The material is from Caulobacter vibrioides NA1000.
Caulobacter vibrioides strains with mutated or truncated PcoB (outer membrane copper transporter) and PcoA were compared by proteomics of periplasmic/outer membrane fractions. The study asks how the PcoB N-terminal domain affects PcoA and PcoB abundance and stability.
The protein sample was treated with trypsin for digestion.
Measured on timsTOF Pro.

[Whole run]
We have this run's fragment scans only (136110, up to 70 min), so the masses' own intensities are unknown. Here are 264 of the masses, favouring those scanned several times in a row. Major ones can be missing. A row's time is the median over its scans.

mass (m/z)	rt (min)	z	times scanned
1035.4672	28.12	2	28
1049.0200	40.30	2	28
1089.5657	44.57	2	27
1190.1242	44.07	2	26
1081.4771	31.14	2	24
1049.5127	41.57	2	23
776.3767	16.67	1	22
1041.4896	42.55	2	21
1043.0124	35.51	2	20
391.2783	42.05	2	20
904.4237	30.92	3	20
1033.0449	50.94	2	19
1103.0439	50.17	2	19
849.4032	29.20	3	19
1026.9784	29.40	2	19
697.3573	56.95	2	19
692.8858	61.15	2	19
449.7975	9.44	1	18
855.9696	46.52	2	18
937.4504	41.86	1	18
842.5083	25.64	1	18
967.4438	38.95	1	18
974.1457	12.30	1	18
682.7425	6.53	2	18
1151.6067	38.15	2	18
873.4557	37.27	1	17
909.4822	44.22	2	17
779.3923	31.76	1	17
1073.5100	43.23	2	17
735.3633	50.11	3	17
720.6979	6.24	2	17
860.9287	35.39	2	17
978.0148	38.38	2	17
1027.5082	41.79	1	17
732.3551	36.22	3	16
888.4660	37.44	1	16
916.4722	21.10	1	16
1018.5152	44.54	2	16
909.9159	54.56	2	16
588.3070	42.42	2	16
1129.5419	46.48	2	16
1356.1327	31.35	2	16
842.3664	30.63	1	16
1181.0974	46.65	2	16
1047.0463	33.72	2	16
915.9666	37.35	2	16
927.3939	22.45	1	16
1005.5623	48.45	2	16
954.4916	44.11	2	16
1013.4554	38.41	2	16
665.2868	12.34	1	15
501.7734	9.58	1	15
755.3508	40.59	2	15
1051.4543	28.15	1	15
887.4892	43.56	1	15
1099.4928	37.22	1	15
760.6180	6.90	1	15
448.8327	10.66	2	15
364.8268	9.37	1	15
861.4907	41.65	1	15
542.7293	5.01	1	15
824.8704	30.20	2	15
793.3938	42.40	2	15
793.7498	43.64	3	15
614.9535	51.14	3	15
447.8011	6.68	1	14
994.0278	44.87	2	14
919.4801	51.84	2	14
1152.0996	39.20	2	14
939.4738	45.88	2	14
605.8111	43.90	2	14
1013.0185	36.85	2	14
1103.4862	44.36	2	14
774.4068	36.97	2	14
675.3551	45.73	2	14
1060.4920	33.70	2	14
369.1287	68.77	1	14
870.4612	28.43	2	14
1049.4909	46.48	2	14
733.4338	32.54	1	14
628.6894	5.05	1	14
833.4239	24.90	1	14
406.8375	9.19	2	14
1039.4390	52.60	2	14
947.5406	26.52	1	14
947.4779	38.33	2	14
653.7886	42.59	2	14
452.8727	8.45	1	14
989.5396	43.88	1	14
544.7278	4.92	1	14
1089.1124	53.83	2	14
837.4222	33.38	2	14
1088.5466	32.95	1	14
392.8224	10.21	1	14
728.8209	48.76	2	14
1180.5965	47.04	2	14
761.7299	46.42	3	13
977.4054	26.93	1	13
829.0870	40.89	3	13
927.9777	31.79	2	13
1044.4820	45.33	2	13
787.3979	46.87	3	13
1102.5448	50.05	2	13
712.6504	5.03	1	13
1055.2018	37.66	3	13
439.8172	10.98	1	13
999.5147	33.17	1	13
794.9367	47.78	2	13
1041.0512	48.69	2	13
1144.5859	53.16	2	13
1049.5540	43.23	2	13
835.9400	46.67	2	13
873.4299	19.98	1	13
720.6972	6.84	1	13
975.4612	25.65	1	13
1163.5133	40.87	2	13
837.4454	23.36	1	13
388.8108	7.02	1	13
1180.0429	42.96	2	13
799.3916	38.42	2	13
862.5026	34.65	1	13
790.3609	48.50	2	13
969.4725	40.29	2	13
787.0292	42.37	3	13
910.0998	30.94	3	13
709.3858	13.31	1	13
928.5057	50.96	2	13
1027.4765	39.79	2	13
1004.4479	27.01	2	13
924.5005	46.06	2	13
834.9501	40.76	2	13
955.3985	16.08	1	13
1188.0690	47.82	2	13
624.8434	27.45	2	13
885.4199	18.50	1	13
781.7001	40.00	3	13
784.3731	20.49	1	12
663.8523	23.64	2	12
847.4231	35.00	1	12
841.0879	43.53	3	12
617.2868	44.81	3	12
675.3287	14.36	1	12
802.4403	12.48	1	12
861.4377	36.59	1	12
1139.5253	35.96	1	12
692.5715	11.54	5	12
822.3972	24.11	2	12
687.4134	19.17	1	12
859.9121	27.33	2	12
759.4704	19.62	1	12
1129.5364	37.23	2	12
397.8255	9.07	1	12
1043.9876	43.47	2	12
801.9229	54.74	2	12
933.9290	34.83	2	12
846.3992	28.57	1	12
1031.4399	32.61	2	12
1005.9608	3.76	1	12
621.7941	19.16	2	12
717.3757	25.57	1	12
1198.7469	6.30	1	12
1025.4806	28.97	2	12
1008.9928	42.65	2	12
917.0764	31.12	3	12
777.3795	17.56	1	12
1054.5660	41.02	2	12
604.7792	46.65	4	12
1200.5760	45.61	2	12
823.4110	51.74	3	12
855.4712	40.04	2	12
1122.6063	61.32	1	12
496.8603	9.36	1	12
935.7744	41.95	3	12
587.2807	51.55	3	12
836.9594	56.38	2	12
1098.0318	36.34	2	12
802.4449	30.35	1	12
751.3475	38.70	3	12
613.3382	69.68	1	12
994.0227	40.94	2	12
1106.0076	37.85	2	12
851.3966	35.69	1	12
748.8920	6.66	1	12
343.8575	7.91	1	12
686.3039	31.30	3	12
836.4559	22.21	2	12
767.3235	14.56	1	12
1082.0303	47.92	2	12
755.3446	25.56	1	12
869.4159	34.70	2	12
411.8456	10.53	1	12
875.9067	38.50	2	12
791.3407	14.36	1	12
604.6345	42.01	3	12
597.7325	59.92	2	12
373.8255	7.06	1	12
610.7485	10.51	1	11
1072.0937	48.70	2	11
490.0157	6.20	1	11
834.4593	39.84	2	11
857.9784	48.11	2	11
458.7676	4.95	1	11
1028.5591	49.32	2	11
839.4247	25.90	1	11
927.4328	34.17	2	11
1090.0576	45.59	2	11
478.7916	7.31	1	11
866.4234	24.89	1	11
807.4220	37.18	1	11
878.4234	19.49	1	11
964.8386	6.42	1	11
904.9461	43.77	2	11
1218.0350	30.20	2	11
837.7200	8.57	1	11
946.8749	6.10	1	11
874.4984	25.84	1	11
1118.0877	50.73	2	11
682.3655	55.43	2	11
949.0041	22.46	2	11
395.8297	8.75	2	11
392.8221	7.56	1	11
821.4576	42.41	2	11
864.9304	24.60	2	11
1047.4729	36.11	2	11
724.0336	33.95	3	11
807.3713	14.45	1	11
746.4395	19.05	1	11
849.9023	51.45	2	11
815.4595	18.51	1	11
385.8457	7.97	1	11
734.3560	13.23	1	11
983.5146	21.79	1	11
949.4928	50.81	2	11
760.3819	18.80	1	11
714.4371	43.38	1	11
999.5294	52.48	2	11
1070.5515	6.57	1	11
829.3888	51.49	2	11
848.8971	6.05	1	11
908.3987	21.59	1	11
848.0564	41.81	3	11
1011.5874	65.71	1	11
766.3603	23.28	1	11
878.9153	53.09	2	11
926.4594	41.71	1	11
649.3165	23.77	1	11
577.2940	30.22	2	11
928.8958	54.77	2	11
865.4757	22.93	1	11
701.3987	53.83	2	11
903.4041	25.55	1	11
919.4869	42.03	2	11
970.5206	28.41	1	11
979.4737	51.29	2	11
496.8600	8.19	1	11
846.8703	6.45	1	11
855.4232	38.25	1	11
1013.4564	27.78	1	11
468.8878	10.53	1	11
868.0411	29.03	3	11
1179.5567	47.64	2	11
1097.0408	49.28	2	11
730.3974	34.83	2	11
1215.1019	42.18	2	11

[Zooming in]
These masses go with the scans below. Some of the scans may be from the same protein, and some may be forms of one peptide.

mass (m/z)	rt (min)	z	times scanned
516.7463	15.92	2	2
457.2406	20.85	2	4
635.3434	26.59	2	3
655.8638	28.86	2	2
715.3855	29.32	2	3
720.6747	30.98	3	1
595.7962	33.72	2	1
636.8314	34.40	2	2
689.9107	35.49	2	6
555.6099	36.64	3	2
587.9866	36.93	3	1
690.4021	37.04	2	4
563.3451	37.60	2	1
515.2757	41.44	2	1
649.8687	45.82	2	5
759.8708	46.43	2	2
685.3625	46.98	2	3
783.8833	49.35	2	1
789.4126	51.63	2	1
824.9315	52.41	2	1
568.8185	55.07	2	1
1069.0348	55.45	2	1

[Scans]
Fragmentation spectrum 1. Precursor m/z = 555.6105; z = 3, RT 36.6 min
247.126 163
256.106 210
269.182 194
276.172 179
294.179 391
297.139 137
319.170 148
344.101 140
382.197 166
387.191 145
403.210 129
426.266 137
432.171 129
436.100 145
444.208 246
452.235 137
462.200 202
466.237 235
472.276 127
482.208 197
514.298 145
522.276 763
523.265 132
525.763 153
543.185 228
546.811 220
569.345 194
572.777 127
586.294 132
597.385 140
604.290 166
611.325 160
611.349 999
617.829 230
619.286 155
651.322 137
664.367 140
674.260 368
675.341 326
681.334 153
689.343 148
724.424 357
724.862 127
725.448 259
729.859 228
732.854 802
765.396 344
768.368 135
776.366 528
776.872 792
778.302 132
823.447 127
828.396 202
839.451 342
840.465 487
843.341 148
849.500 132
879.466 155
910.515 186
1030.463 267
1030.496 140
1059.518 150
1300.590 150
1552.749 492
Possible peptides:
  LSDDGDALIKDPMFK (0.99)
From: Acyl-CoA dehydrogenase (CCNA_01368, A0A0H3C7R5)
Peaks accounted for:
732.85  y13²⁺
776.87  y14²⁺ iso1
522.28  y4
776.37  y14²⁺
294.18  y2
674.26  b7
765.40  y6
675.34  y12²⁺
617.83  y11²⁺
276.17  y2-H2O
619.29  y5-H2O

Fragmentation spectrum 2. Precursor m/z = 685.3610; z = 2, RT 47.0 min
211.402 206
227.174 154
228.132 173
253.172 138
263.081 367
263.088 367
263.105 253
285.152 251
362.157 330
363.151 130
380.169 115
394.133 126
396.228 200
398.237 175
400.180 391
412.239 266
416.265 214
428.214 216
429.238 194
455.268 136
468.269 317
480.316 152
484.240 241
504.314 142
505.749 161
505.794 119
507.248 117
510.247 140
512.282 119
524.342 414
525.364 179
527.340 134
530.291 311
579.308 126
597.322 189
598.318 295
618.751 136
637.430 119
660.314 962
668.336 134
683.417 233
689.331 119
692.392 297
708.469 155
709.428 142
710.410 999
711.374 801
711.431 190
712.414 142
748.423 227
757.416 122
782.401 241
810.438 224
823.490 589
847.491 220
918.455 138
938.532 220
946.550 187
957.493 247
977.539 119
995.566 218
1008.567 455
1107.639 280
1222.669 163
Possible peptides:
  LIADPSLLGGAVDE (0.99)
From: Cytochrome P450 CypX (CCNA_00995, A0A0H3C733)
Peaks accounted for:
710.41  b7
660.31  y7
823.49  b8
1008.57  b11
263.09  y2
362.16  y3
692.39  b7-H2O
1107.64  b12
957.49  y10
597.32  b6
228.13  int. LGG
1222.67  b13
227.17  b2
579.31  b6-H2O

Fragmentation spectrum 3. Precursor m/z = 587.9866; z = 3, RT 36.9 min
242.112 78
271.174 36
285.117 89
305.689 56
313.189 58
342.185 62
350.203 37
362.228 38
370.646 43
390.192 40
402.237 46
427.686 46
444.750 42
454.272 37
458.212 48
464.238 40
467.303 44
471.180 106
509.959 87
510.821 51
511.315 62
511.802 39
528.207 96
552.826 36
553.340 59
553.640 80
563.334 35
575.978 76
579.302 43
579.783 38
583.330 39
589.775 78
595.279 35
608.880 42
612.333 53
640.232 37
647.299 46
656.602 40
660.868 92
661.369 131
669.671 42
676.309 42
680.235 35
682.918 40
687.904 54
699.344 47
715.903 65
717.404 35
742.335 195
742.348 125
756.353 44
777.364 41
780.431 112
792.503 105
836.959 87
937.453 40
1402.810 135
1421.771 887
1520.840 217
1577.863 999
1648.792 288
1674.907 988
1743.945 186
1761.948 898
Possible peptides:
  SPGVTVRPIITLGGEHE (0.99)
From: Acyl-CoA dehydrogenase (CCNA_01368, A0A0H3C7R5)
Peaks accounted for:
1577.86  y15
1674.91  y16
1761.95  precursor
1421.77  y13
1520.84  y14
742.34  y7
661.37  y12²⁺ iso1
780.43  y15-H2O²⁺
471.18  y4
528.21  y5
660.87  y12²⁺
285.12  y2
242.11  b3
510.82  b10²⁺
608.88  b12-H2O²⁺
454.27  b9²⁺
552.83  b11-NH3²⁺

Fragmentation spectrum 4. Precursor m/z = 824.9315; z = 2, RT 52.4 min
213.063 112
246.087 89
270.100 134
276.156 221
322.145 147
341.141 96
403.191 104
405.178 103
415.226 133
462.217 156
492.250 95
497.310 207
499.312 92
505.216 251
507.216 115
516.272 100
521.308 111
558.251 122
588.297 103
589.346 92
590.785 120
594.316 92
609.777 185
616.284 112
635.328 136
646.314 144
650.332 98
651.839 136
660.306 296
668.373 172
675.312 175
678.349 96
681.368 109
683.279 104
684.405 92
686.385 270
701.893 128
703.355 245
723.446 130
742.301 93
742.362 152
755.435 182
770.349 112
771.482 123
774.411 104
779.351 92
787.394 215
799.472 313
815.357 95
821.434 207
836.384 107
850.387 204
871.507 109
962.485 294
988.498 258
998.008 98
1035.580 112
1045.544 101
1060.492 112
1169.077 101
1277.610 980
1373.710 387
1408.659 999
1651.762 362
Possible peptides:
  LFTGPVAIAYGPDAVSA (0.90)
From: Large ribosomal subunit protein uL10 (rplJ, B8GZW1)
Peaks accounted for:
1373.71  b14
799.47  b8
686.39  b7
276.16  y3
850.39  y9
668.37  b7-H2O
462.22  y5
616.28  y7
516.27  b5
779.35  y8

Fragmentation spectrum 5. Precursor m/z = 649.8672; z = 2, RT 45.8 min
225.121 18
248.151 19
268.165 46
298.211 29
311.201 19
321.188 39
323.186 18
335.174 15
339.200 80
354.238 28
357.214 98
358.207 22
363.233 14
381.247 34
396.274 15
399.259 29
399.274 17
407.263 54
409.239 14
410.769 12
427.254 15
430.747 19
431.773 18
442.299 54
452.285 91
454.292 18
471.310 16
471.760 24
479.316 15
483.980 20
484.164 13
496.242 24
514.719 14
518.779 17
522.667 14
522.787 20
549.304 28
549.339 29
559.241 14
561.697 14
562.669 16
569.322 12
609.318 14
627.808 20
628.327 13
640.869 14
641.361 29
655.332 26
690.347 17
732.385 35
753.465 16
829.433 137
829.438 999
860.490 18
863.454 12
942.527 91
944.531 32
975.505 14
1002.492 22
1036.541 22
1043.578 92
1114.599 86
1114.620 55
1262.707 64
Possible peptides:
  ALATLPSLDELR (0.90)
From: Large ribosomal subunit protein uL10 (rplJ, B8GZW1)
Peaks accounted for:
829.44  y7
357.21  b4
1043.58  y9
452.29  b5-H2O
942.53  y8
339.20  b4-H2O
1114.62  y10
732.39  y6
399.26  int. LATL
549.34  b6-H2O
641.36  precursor-NH3²⁺
549.30  y10-NH3²⁺
655.33  int. PSLDEL
471.76  y8²⁺
640.87  precursor-H2O²⁺
628.33  y5-NH3

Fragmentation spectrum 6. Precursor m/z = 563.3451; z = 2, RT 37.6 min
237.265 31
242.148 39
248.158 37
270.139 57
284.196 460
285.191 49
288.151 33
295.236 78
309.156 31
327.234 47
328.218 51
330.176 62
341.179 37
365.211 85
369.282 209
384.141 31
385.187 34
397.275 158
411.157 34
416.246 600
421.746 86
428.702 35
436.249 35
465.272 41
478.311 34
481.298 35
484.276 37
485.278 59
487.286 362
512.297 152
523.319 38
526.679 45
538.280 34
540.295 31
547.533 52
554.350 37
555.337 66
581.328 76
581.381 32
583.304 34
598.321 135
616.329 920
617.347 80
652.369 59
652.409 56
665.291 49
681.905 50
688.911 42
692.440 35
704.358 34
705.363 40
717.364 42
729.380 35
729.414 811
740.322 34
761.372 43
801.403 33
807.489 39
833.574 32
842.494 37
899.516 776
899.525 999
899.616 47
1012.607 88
Possible peptides:
  LIGLIQ[Deamidated]APATK (0.99)
From: Large ribosomal subunit protein uL10 (rplJ, B8GZW1)
Peaks accounted for:
616.33  y6
729.41  y7
899.52  y9
416.25  y4
284.20  b3
487.29  y5
369.28  a4
397.28  b4
598.32  y6-H2O
1012.61  y10
421.75  y8²⁺
365.21  y7²⁺
807.49  b8
248.16  y2
341.18  int. APAT
554.35  precursor-H2O²⁺
842.49  y8
692.44  b7-H2O

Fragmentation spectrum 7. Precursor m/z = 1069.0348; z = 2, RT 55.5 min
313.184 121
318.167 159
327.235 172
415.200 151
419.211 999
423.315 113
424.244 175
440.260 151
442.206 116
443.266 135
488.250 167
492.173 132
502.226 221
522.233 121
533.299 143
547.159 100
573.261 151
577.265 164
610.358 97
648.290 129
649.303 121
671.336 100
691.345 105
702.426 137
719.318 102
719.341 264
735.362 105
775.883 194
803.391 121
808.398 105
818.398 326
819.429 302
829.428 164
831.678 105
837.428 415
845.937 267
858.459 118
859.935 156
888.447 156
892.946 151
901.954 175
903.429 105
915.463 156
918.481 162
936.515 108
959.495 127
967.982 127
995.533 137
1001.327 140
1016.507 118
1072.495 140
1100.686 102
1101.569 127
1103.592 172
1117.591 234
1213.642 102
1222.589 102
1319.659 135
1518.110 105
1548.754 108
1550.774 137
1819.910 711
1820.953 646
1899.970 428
Possible peptides:
  SVFADAGAVVVTHYMGLTVAE (0.80)
  something unlisted (0.20)
From: Large ribosomal subunit protein uL10 (rplJ, B8GZW1), if the peptide is right
Peaks accounted for:
419.21  y4
1819.91  b18
818.40  b9
719.34  b8
1117.59  b12
502.23  b5-H2O
318.17  y3
859.94  b17²⁺
573.26  b6-H2O
1319.66  y12
803.39  b16²⁺
1016.51  y20-H2O²⁺
1548.75  b15
691.35  a8

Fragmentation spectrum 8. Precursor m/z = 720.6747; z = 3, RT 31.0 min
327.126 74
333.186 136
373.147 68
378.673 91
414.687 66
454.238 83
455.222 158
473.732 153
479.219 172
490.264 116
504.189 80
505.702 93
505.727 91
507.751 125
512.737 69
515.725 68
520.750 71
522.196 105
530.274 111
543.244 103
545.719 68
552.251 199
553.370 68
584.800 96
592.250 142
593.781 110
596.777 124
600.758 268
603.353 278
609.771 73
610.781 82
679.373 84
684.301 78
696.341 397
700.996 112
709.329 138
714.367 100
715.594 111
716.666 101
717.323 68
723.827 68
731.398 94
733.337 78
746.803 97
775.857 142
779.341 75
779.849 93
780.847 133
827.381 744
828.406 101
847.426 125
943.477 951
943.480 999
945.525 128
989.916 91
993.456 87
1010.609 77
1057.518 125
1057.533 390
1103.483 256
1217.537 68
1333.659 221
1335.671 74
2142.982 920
Possible peptides:
  AANRDPAMFENPDQLDVTR (0.99)
From: Cytochrome P450 CypX (CCNA_00995, A0A0H3C733)
Peaks accounted for:
943.48  y8
827.38  b8
696.34  b7
1057.53  y9
603.35  y5
600.76  b11-NH3²⁺
1103.48  b10
1333.66  y11
552.25  b10²⁺
479.22  b9-NH3²⁺
490.26  y4
593.78  y10²⁺
543.24  b10-H2O²⁺
828.41  y7-H2O
714.37  y6-NH3
731.40  y6
779.85  b14²⁺ iso1
993.46  b18²⁺
779.34  b14²⁺
520.75  y9-NH3²⁺
723.83  y12-H2O²⁺
1217.54  b11

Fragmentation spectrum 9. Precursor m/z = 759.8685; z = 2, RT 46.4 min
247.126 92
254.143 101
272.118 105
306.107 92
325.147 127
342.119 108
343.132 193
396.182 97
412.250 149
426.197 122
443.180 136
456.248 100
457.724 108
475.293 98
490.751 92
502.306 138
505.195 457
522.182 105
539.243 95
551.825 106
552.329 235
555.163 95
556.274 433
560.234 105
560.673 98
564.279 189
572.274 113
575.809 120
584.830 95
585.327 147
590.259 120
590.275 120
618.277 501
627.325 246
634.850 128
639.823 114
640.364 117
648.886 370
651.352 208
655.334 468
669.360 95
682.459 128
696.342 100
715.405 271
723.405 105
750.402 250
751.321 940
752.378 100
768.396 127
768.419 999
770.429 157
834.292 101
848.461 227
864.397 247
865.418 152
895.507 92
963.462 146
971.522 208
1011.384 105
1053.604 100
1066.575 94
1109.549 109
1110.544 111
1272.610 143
Possible peptides:
  AQLDGAVLPDEYLD (0.90)
From: Cytochrome P450 CypX (CCNA_00995, A0A0H3C733)
Peaks accounted for:
768.42  b8
751.32  y6
618.28  int. PDEYL
655.33  b7
505.20  int. PDEY
556.27  b6
750.40  b8-H2O
864.40  y7
848.46  b9-NH3
963.46  y8
1272.61  b12
1110.54  b11 iso1
1109.55  b11
539.24  y4
247.13  y2

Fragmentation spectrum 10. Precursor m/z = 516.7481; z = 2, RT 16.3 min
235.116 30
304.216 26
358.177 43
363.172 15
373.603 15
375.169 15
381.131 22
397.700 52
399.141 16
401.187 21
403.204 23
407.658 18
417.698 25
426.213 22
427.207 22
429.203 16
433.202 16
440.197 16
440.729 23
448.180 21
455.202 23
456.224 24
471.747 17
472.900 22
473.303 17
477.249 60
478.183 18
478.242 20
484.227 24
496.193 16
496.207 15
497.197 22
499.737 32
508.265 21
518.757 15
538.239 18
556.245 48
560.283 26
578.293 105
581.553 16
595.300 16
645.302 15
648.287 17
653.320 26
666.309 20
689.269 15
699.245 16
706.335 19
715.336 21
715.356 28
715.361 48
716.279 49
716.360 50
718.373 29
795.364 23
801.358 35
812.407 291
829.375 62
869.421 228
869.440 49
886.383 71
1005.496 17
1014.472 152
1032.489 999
Possible peptides:
  YGPHTC[Carbamidomethyl]IGK (0.99)
From: Cytochrome P450 CypX (CCNA_00995, A0A0H3C733)
Peaks accounted for:
1032.49  precursor
812.41  y7
869.42  y8
578.29  y5
886.38  b8
829.38  b7
477.25  y4
397.70  y7-H2O²⁺
716.28  b6
556.25  b5
358.18  y6²⁺
715.36  y6
560.28  y5-H2O
455.20  b4
381.13  int. HTC[Carbamidomethyl]-H2O
426.21  y8-H2O²⁺
427.21  a4
538.24  b5-H2O
399.14  int. HTC[Carbamidomethyl]
496.19  int. PHTC[Carbamidomethyl]
375.17  int. TC[Carbamidomethyl]I

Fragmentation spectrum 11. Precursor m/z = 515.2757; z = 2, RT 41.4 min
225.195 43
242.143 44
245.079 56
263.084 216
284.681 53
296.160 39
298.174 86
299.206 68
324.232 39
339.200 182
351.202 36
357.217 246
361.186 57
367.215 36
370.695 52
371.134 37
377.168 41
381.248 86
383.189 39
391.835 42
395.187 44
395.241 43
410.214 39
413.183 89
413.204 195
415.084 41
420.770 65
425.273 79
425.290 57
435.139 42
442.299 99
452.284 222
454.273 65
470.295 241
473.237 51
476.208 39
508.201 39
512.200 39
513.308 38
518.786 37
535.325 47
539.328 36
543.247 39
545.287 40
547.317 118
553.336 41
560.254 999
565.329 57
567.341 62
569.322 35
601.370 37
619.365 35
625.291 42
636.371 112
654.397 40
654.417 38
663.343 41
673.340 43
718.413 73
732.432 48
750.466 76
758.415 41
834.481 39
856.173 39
Against scan 5, the neutral mass is about 269.18 Da lighter. The peaks in common include scan 5's b4. Shifted by that mass: that scan's y7 to 560.25 (y5 here), y8 to 673.34 (y6 here).
Possible peptides:
  ALATLPSLDE (0.70)
  something unlisted (0.30)
From: Large ribosomal subunit protein uL10 (rplJ, B8GZW1), if the peptide is right
Peaks accounted for:
560.25  y5
357.22  b4
470.30  b5
452.28  b5-H2O
263.08  y2
413.20  int. PSLD
339.20  b4-H2O
636.37  b7-H2O
442.30  a5
298.17  int. LPS
567.34  b6
245.08  y2-H2O
673.34  y6

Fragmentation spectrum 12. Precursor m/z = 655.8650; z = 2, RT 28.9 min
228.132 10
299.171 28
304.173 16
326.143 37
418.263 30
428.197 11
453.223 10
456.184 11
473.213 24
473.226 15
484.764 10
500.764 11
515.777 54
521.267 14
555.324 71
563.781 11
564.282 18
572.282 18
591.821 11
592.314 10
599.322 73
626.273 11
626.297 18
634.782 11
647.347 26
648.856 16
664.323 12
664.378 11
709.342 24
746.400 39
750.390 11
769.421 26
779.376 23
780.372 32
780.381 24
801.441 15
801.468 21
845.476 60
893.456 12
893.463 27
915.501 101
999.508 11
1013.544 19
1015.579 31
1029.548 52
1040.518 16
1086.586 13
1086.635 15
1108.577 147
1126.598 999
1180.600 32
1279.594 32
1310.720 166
Possible peptides:
  IAPNNFVHAISK (0.99)
From: Cytochrome P450 CypX (CCNA_00995, A0A0H3C733)
Peaks accounted for:
1126.60  y10
1310.72  precursor
1108.58  y10-H2O
915.50  y8
599.32  y11²⁺
555.32  y5
1029.55  y9
326.14  int. PNN
1180.60  y11-NH3
418.26  y4
893.46  b8
647.35  precursor-NH3²⁺
709.34  int. PNNFVH
473.21  int. PNNF
801.47  y7
572.28  int. PNNFV

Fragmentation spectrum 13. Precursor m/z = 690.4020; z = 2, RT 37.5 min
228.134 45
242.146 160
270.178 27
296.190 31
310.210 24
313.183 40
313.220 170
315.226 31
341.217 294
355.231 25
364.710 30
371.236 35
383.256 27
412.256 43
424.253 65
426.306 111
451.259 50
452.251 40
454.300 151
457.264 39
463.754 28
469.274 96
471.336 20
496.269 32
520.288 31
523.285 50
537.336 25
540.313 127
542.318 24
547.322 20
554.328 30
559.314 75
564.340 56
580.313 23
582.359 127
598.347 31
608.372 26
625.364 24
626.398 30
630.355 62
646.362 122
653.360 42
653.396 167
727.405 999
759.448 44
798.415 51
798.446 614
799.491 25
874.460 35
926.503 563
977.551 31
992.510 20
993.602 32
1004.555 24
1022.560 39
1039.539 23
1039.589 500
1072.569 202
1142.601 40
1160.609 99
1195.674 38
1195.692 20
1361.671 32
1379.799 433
Possible peptides:
  IAGVLQAPAAQ[Deamidated]LAR (0.95)
From: Large ribosomal subunit protein uL10 (rplJ, B8GZW1)
Peaks accounted for:
727.41  y7
798.45  y8
926.50  y9
1039.59  y10
1379.80  precursor
341.22  b4
313.22  a4
653.40  b7
242.15  b3
454.30  b5
582.36  b6
426.31  a5
559.31  y5
630.36  y6
228.13  int. AGV
412.26  int. VLQA
313.18  int. LQA
1022.56  y10-NH3
1195.67  y12
598.35  y12²⁺
463.75  y9²⁺
270.18  int. GVL

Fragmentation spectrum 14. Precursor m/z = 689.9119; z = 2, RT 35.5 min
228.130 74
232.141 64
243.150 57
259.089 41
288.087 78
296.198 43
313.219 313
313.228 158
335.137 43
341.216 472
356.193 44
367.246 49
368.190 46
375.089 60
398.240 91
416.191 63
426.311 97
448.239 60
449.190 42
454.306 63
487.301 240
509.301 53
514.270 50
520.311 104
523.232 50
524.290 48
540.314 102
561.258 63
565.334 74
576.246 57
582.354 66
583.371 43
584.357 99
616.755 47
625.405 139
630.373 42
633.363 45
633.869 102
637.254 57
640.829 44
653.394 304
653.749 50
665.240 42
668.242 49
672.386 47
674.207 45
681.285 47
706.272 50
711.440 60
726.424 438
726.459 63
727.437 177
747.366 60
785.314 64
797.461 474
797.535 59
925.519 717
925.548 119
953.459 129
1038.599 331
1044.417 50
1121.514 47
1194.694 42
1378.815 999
Compared with scan 13, the neutral mass is about 0.98 Da lighter. The peaks in common include that scan's b4, b5, b6 and b7. Shifted by that mass: that scan's y7 to 726.42, y8 to 797.46, y9 to 925.52, y10 to 1038.60, y12 to 1194.69.
Possible peptides:
  IAGVLQAPAAQLAR (0.99)
From: Large ribosomal subunit protein uL10 (rplJ, B8GZW1)
Peaks accounted for:
1378.82  precursor
925.52  y9
797.46  y8
341.22  b4
726.42  y7
1038.60  y10
653.39  b7
487.30  y4
625.41  a7
398.24  int. GVLQ
565.33  b6-NH3
582.35  b6
454.31  b5
368.19  int. QAPA
633.36  y13²⁺
1194.69  y12

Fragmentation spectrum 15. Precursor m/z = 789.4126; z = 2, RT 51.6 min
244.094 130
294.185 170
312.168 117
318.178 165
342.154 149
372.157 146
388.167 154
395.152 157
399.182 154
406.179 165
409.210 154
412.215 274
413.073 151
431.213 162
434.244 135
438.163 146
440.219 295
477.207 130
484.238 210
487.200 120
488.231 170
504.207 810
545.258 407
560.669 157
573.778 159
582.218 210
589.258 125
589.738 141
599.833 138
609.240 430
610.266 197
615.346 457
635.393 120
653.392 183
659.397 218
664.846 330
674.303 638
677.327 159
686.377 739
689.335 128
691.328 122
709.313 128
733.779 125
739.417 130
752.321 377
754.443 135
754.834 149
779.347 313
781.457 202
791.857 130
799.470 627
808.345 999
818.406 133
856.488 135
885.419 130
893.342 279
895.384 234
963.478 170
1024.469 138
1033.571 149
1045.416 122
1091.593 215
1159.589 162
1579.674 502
Relative to scan 4, this peptide measures about 71.04 Da lighter. The peaks in common include that scan's b7 and b8. Moved by the same mass: scan 4's y7 to 545.26 (y6 here), y9 to 779.35 (y8 here).
Possible peptides:
  LFTGPVAIAYGPDAVS (0.90)
From: Large ribosomal subunit protein uL10 (rplJ, B8GZW1)
Peaks accounted for:
686.38  b7
799.47  b8
615.35  b6
545.26  y6
779.35  y8
781.46  b8-H2O
488.23  y5
963.48  y10
1159.59  y12
1033.57  b10

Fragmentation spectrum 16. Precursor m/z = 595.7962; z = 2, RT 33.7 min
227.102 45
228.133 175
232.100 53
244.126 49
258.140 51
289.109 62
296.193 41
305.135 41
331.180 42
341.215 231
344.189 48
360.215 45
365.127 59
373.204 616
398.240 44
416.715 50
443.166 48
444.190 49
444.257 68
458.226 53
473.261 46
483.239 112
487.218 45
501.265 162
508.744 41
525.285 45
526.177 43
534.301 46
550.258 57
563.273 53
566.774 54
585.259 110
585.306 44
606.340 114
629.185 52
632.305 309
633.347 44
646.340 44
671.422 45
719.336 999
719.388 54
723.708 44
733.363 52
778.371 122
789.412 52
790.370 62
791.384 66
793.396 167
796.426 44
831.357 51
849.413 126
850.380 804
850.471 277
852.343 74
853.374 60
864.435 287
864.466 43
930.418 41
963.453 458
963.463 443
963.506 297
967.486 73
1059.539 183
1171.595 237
Possible peptides:
  GGILMSMGAPEK (0.99)
From: Cytochrome P450 CypX (CCNA_00995, A0A0H3C733)
Peaks accounted for:
719.34  y7
850.38  y8
373.20  y3
963.46  y9
632.31  y6
341.22  b4
228.13  b3
501.27  y5
227.10  int. PE
Probably co-isolated: AGVVAAHPPMGAL, charge 2, m/z 595.82; its peaks: b5 398.24, y6 585.31, y8 793.40, y9 864.44, y10 963.51, b12 1059.54

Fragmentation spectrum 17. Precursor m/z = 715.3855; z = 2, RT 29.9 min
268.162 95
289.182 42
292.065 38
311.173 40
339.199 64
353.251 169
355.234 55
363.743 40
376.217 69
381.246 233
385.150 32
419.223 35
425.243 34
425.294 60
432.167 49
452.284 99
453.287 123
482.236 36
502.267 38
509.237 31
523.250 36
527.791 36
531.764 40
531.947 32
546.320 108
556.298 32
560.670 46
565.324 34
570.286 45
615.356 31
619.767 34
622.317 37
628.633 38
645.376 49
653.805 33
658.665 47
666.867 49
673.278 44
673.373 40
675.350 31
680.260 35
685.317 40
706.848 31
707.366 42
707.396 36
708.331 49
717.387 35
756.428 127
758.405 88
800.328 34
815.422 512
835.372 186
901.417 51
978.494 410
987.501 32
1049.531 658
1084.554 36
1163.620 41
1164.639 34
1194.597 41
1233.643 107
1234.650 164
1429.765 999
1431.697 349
Possible peptides:
  PVAIAYGPDAVSAAK (0.99)
From: Large ribosomal subunit protein uL10 (rplJ, B8GZW1)
Peaks accounted for:
1429.77  precursor
1049.53  y11
815.42  y9
978.49  y10
381.25  b4
353.25  a4
546.32  y6
1233.64  y13
452.28  b5
268.16  b3
758.41  y8
376.22  y4
355.23  int. VAIA
666.87  y14²⁺
289.18  y3
1194.60  b13-H2O
615.36  b6

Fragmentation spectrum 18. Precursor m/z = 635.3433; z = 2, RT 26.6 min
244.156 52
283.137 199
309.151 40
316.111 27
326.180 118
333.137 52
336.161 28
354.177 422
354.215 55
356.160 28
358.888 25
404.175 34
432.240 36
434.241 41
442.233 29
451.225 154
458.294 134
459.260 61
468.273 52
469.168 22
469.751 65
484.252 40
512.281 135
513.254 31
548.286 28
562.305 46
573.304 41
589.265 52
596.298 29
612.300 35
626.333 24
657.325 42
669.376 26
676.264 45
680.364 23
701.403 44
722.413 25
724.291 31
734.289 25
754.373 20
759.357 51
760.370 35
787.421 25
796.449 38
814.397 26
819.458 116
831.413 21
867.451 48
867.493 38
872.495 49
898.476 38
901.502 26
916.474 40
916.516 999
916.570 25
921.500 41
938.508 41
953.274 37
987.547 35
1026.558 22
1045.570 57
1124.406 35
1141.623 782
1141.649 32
Possible peptides:
  AGPGAPPTYPTLK (0.99)
From: Cytochrome P450 CypX (CCNA_00995, A0A0H3C733)
Peaks accounted for:
916.52  y8
1141.62  y11
354.18  b5
283.14  b4
451.23  b6
458.29  y4
326.18  a5
819.46  y7
562.31  y11-H2O²⁺
657.33  int. PPTYPT
987.55  y9
548.29  b7
336.16  b5-H2O
722.41  y6
626.33  precursor-H2O²⁺
1026.56  y10-H2O

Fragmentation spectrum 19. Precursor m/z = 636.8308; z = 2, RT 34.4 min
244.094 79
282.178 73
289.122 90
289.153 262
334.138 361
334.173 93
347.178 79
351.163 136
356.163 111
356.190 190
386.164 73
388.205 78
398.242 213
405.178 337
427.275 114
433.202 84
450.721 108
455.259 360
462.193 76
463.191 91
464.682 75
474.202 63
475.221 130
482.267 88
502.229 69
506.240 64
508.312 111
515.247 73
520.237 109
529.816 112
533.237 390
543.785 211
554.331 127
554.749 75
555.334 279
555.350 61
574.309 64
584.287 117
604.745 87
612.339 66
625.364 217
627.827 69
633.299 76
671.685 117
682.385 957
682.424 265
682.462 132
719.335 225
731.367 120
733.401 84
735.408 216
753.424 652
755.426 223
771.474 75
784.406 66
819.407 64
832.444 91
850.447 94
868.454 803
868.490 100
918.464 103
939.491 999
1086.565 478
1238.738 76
Possible peptides:
  SVFADAGAVVVTH (0.99)
From: Large ribosomal subunit protein uL10 (rplJ, B8GZW1)
Peaks accounted for:
939.49  y10
682.39  y7
868.45  y9
753.42  y8
1086.57  y11
334.14  int. FAD
455.26  y4
405.18  int. FADA
719.34  b8
625.36  y6
735.41  y8-H2O
543.79  y11²⁺
356.19  y3
554.33  y5
520.24  b5
850.45  y9-H2O
334.17  b3
244.09  int. DAG
502.23  b5-H2O
627.83  precursor-H2O²⁺

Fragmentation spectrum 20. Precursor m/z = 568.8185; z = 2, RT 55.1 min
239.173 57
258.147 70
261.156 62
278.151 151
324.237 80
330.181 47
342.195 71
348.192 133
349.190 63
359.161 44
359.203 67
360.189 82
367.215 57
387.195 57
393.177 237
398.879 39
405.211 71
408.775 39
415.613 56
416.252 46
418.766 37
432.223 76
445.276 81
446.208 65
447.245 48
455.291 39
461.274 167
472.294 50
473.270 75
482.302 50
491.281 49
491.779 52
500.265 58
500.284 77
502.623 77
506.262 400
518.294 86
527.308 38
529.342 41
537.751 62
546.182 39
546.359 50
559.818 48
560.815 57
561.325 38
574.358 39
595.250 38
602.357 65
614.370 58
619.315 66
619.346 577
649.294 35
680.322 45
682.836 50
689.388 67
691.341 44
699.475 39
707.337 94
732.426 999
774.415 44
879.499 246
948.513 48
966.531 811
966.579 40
Possible peptides:
  GISFLLIDMK (0.99)
From: Acyl-CoA dehydrogenase (CCNA_01368, A0A0H3C7R5)
Peaks accounted for:
732.43  y6
966.53  y8
619.35  y5
506.26  y4
879.50  y7
393.18  y3
461.27  int. ISFL
278.15  y2
348.19  int. ISF
518.29  b5
500.28  b5-H2O
405.21  b4
258.15  b3
387.20  b4-H2O
559.82  precursor-H2O²⁺
948.51  y8-H2O
330.18  int. ISF-H2O

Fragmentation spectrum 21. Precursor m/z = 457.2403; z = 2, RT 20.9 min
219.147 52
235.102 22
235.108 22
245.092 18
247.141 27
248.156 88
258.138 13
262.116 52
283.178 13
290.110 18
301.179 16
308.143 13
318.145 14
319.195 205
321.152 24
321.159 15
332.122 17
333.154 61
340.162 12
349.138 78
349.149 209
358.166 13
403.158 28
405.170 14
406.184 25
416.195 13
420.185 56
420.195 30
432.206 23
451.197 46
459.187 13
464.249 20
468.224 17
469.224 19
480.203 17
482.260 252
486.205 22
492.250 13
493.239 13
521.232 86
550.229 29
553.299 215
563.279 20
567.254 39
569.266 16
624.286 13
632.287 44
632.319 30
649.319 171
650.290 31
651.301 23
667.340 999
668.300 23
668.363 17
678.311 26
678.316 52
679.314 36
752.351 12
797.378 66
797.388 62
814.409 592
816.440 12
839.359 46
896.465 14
Possible peptides:
  VFNAYATK (0.99)
From: Large ribosomal subunit protein uL10 (rplJ, B8GZW1)
Peaks accounted for:
667.34  y6
814.41  y7
482.26  y4
553.30  y5
349.15  int. NAY
319.20  y3
649.32  y6-H2O
248.16  y2
797.38  y7-NH3
333.15  int. FNA
420.19  int. NAYA
262.12  int. FN
219.15  a2
247.14  b2
235.11  int. AY
464.25  y4-H2O

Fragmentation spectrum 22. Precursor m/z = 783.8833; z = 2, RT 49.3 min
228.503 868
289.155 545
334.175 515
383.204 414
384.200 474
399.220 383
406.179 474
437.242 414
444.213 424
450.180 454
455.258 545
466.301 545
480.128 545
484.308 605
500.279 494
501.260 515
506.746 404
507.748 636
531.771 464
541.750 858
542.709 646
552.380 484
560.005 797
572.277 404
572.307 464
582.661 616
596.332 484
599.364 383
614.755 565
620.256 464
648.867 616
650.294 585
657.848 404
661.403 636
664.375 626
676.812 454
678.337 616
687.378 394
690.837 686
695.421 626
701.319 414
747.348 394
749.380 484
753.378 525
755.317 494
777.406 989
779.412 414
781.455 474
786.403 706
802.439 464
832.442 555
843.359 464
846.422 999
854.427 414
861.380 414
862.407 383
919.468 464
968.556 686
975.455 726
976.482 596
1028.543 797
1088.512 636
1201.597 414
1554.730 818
Against scan 19, the neutral mass is about 294.11 Da heavier. The peaks in common include that scan's b3. Shifted by that mass, divided by the ion's charge: scan 19's y3 to 650.29 (y5 here), y6 to 919.47 (y8 here), y7 to 976.48 (y9 here), y11²⁺ to 690.84 (y13²⁺ here).
Possible peptides:
  SVFADAGAVVVTHYM (0.75)
  something unlisted (0.25)
From: Large ribosomal subunit protein uL10 (rplJ, B8GZW1), if the peptide is right
Peaks accounted for:
690.84  y13²⁺
976.48  y9
650.29  y5
334.18  b3
919.47  y8
450.18  y3
701.32  b8-H2O

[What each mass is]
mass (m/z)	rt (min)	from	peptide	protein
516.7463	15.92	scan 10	YGPHTC[Carbamidomethyl]IGK	Cytochrome P450 CypX (A0A0H3C733)
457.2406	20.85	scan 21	VFNAYATK	rplJ
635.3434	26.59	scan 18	AGPGAPPTYPTLK	Cytochrome P450 CypX (A0A0H3C733)
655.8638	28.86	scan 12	IAPNNFVHAISK	Cytochrome P450 CypX (A0A0H3C733)
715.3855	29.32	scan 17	PVAIAYGPDAVSAAK	rplJ
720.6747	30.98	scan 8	AANRDPAMFENPDQLDVTR	Cytochrome P450 CypX (A0A0H3C733)
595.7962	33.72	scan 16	GGILMSMGAPEK	Cytochrome P450 CypX (A0A0H3C733)
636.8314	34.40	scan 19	SVFADAGAVVVTH	rplJ
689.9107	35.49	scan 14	IAGVLQAPAAQLAR	rplJ
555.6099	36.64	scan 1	LSDDGDALIKDPMFK	Acyl-CoA dehydrogenase (A0A0H3C7R5)
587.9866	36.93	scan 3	SPGVTVRPIITLGGEHE	Acyl-CoA dehydrogenase (A0A0H3C7R5)
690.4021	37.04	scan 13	IAGVLQAPAAQ[Deamidated]LAR	rplJ
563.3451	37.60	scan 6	LIGLIQ[Deamidated]APATK	rplJ
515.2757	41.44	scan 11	ALATLPSLDE (uncertain)	rplJ, if the peptide is right
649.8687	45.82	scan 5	ALATLPSLDELR	rplJ
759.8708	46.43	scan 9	AQLDGAVLPDEYLD	Cytochrome P450 CypX (A0A0H3C733)
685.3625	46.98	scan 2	LIADPSLLGGAVDE	Cytochrome P450 CypX (A0A0H3C733)
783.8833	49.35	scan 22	SVFADAGAVVVTHYM (uncertain)	rplJ, if the peptide is right
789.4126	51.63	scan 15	LFTGPVAIAYGPDAVS	rplJ
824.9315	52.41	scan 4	LFTGPVAIAYGPDAVSA	rplJ
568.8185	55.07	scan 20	GISFLLIDMK	Acyl-CoA dehydrogenase (A0A0H3C7R5)
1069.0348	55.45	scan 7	SVFADAGAVVVTHYMGLTVAE (uncertain)	rplJ, if the peptide is right

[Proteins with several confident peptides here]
- Scans 1, 3 and 20: 3 peptides of Acyl-CoA dehydrogenase (CCNA_01368, A0A0H3C7R5). These scans cover residues 189-215 and 274-288 of its 404 residues.
- Scans 2, 8, 9, 10, 12, 16 and 18: 7 peptides of Cytochrome P450 CypX (CCNA_00995, A0A0H3C733). These scans cover residues 13-25, 89-100, 262-275, 310-323, 361-379, 390-398 and 427-438 of its 444 residues.
- Scans 4, 5, 6, 13, 14, 15, 17, 19 and 21: 8 peptides of Large ribosomal subunit protein uL10 (rplJ, B8GZW1). These scans cover residues 15-27, 73-91, 123-134 and 137-169 of its 172 residues. Scans 7, 11 and 22 may belong here too.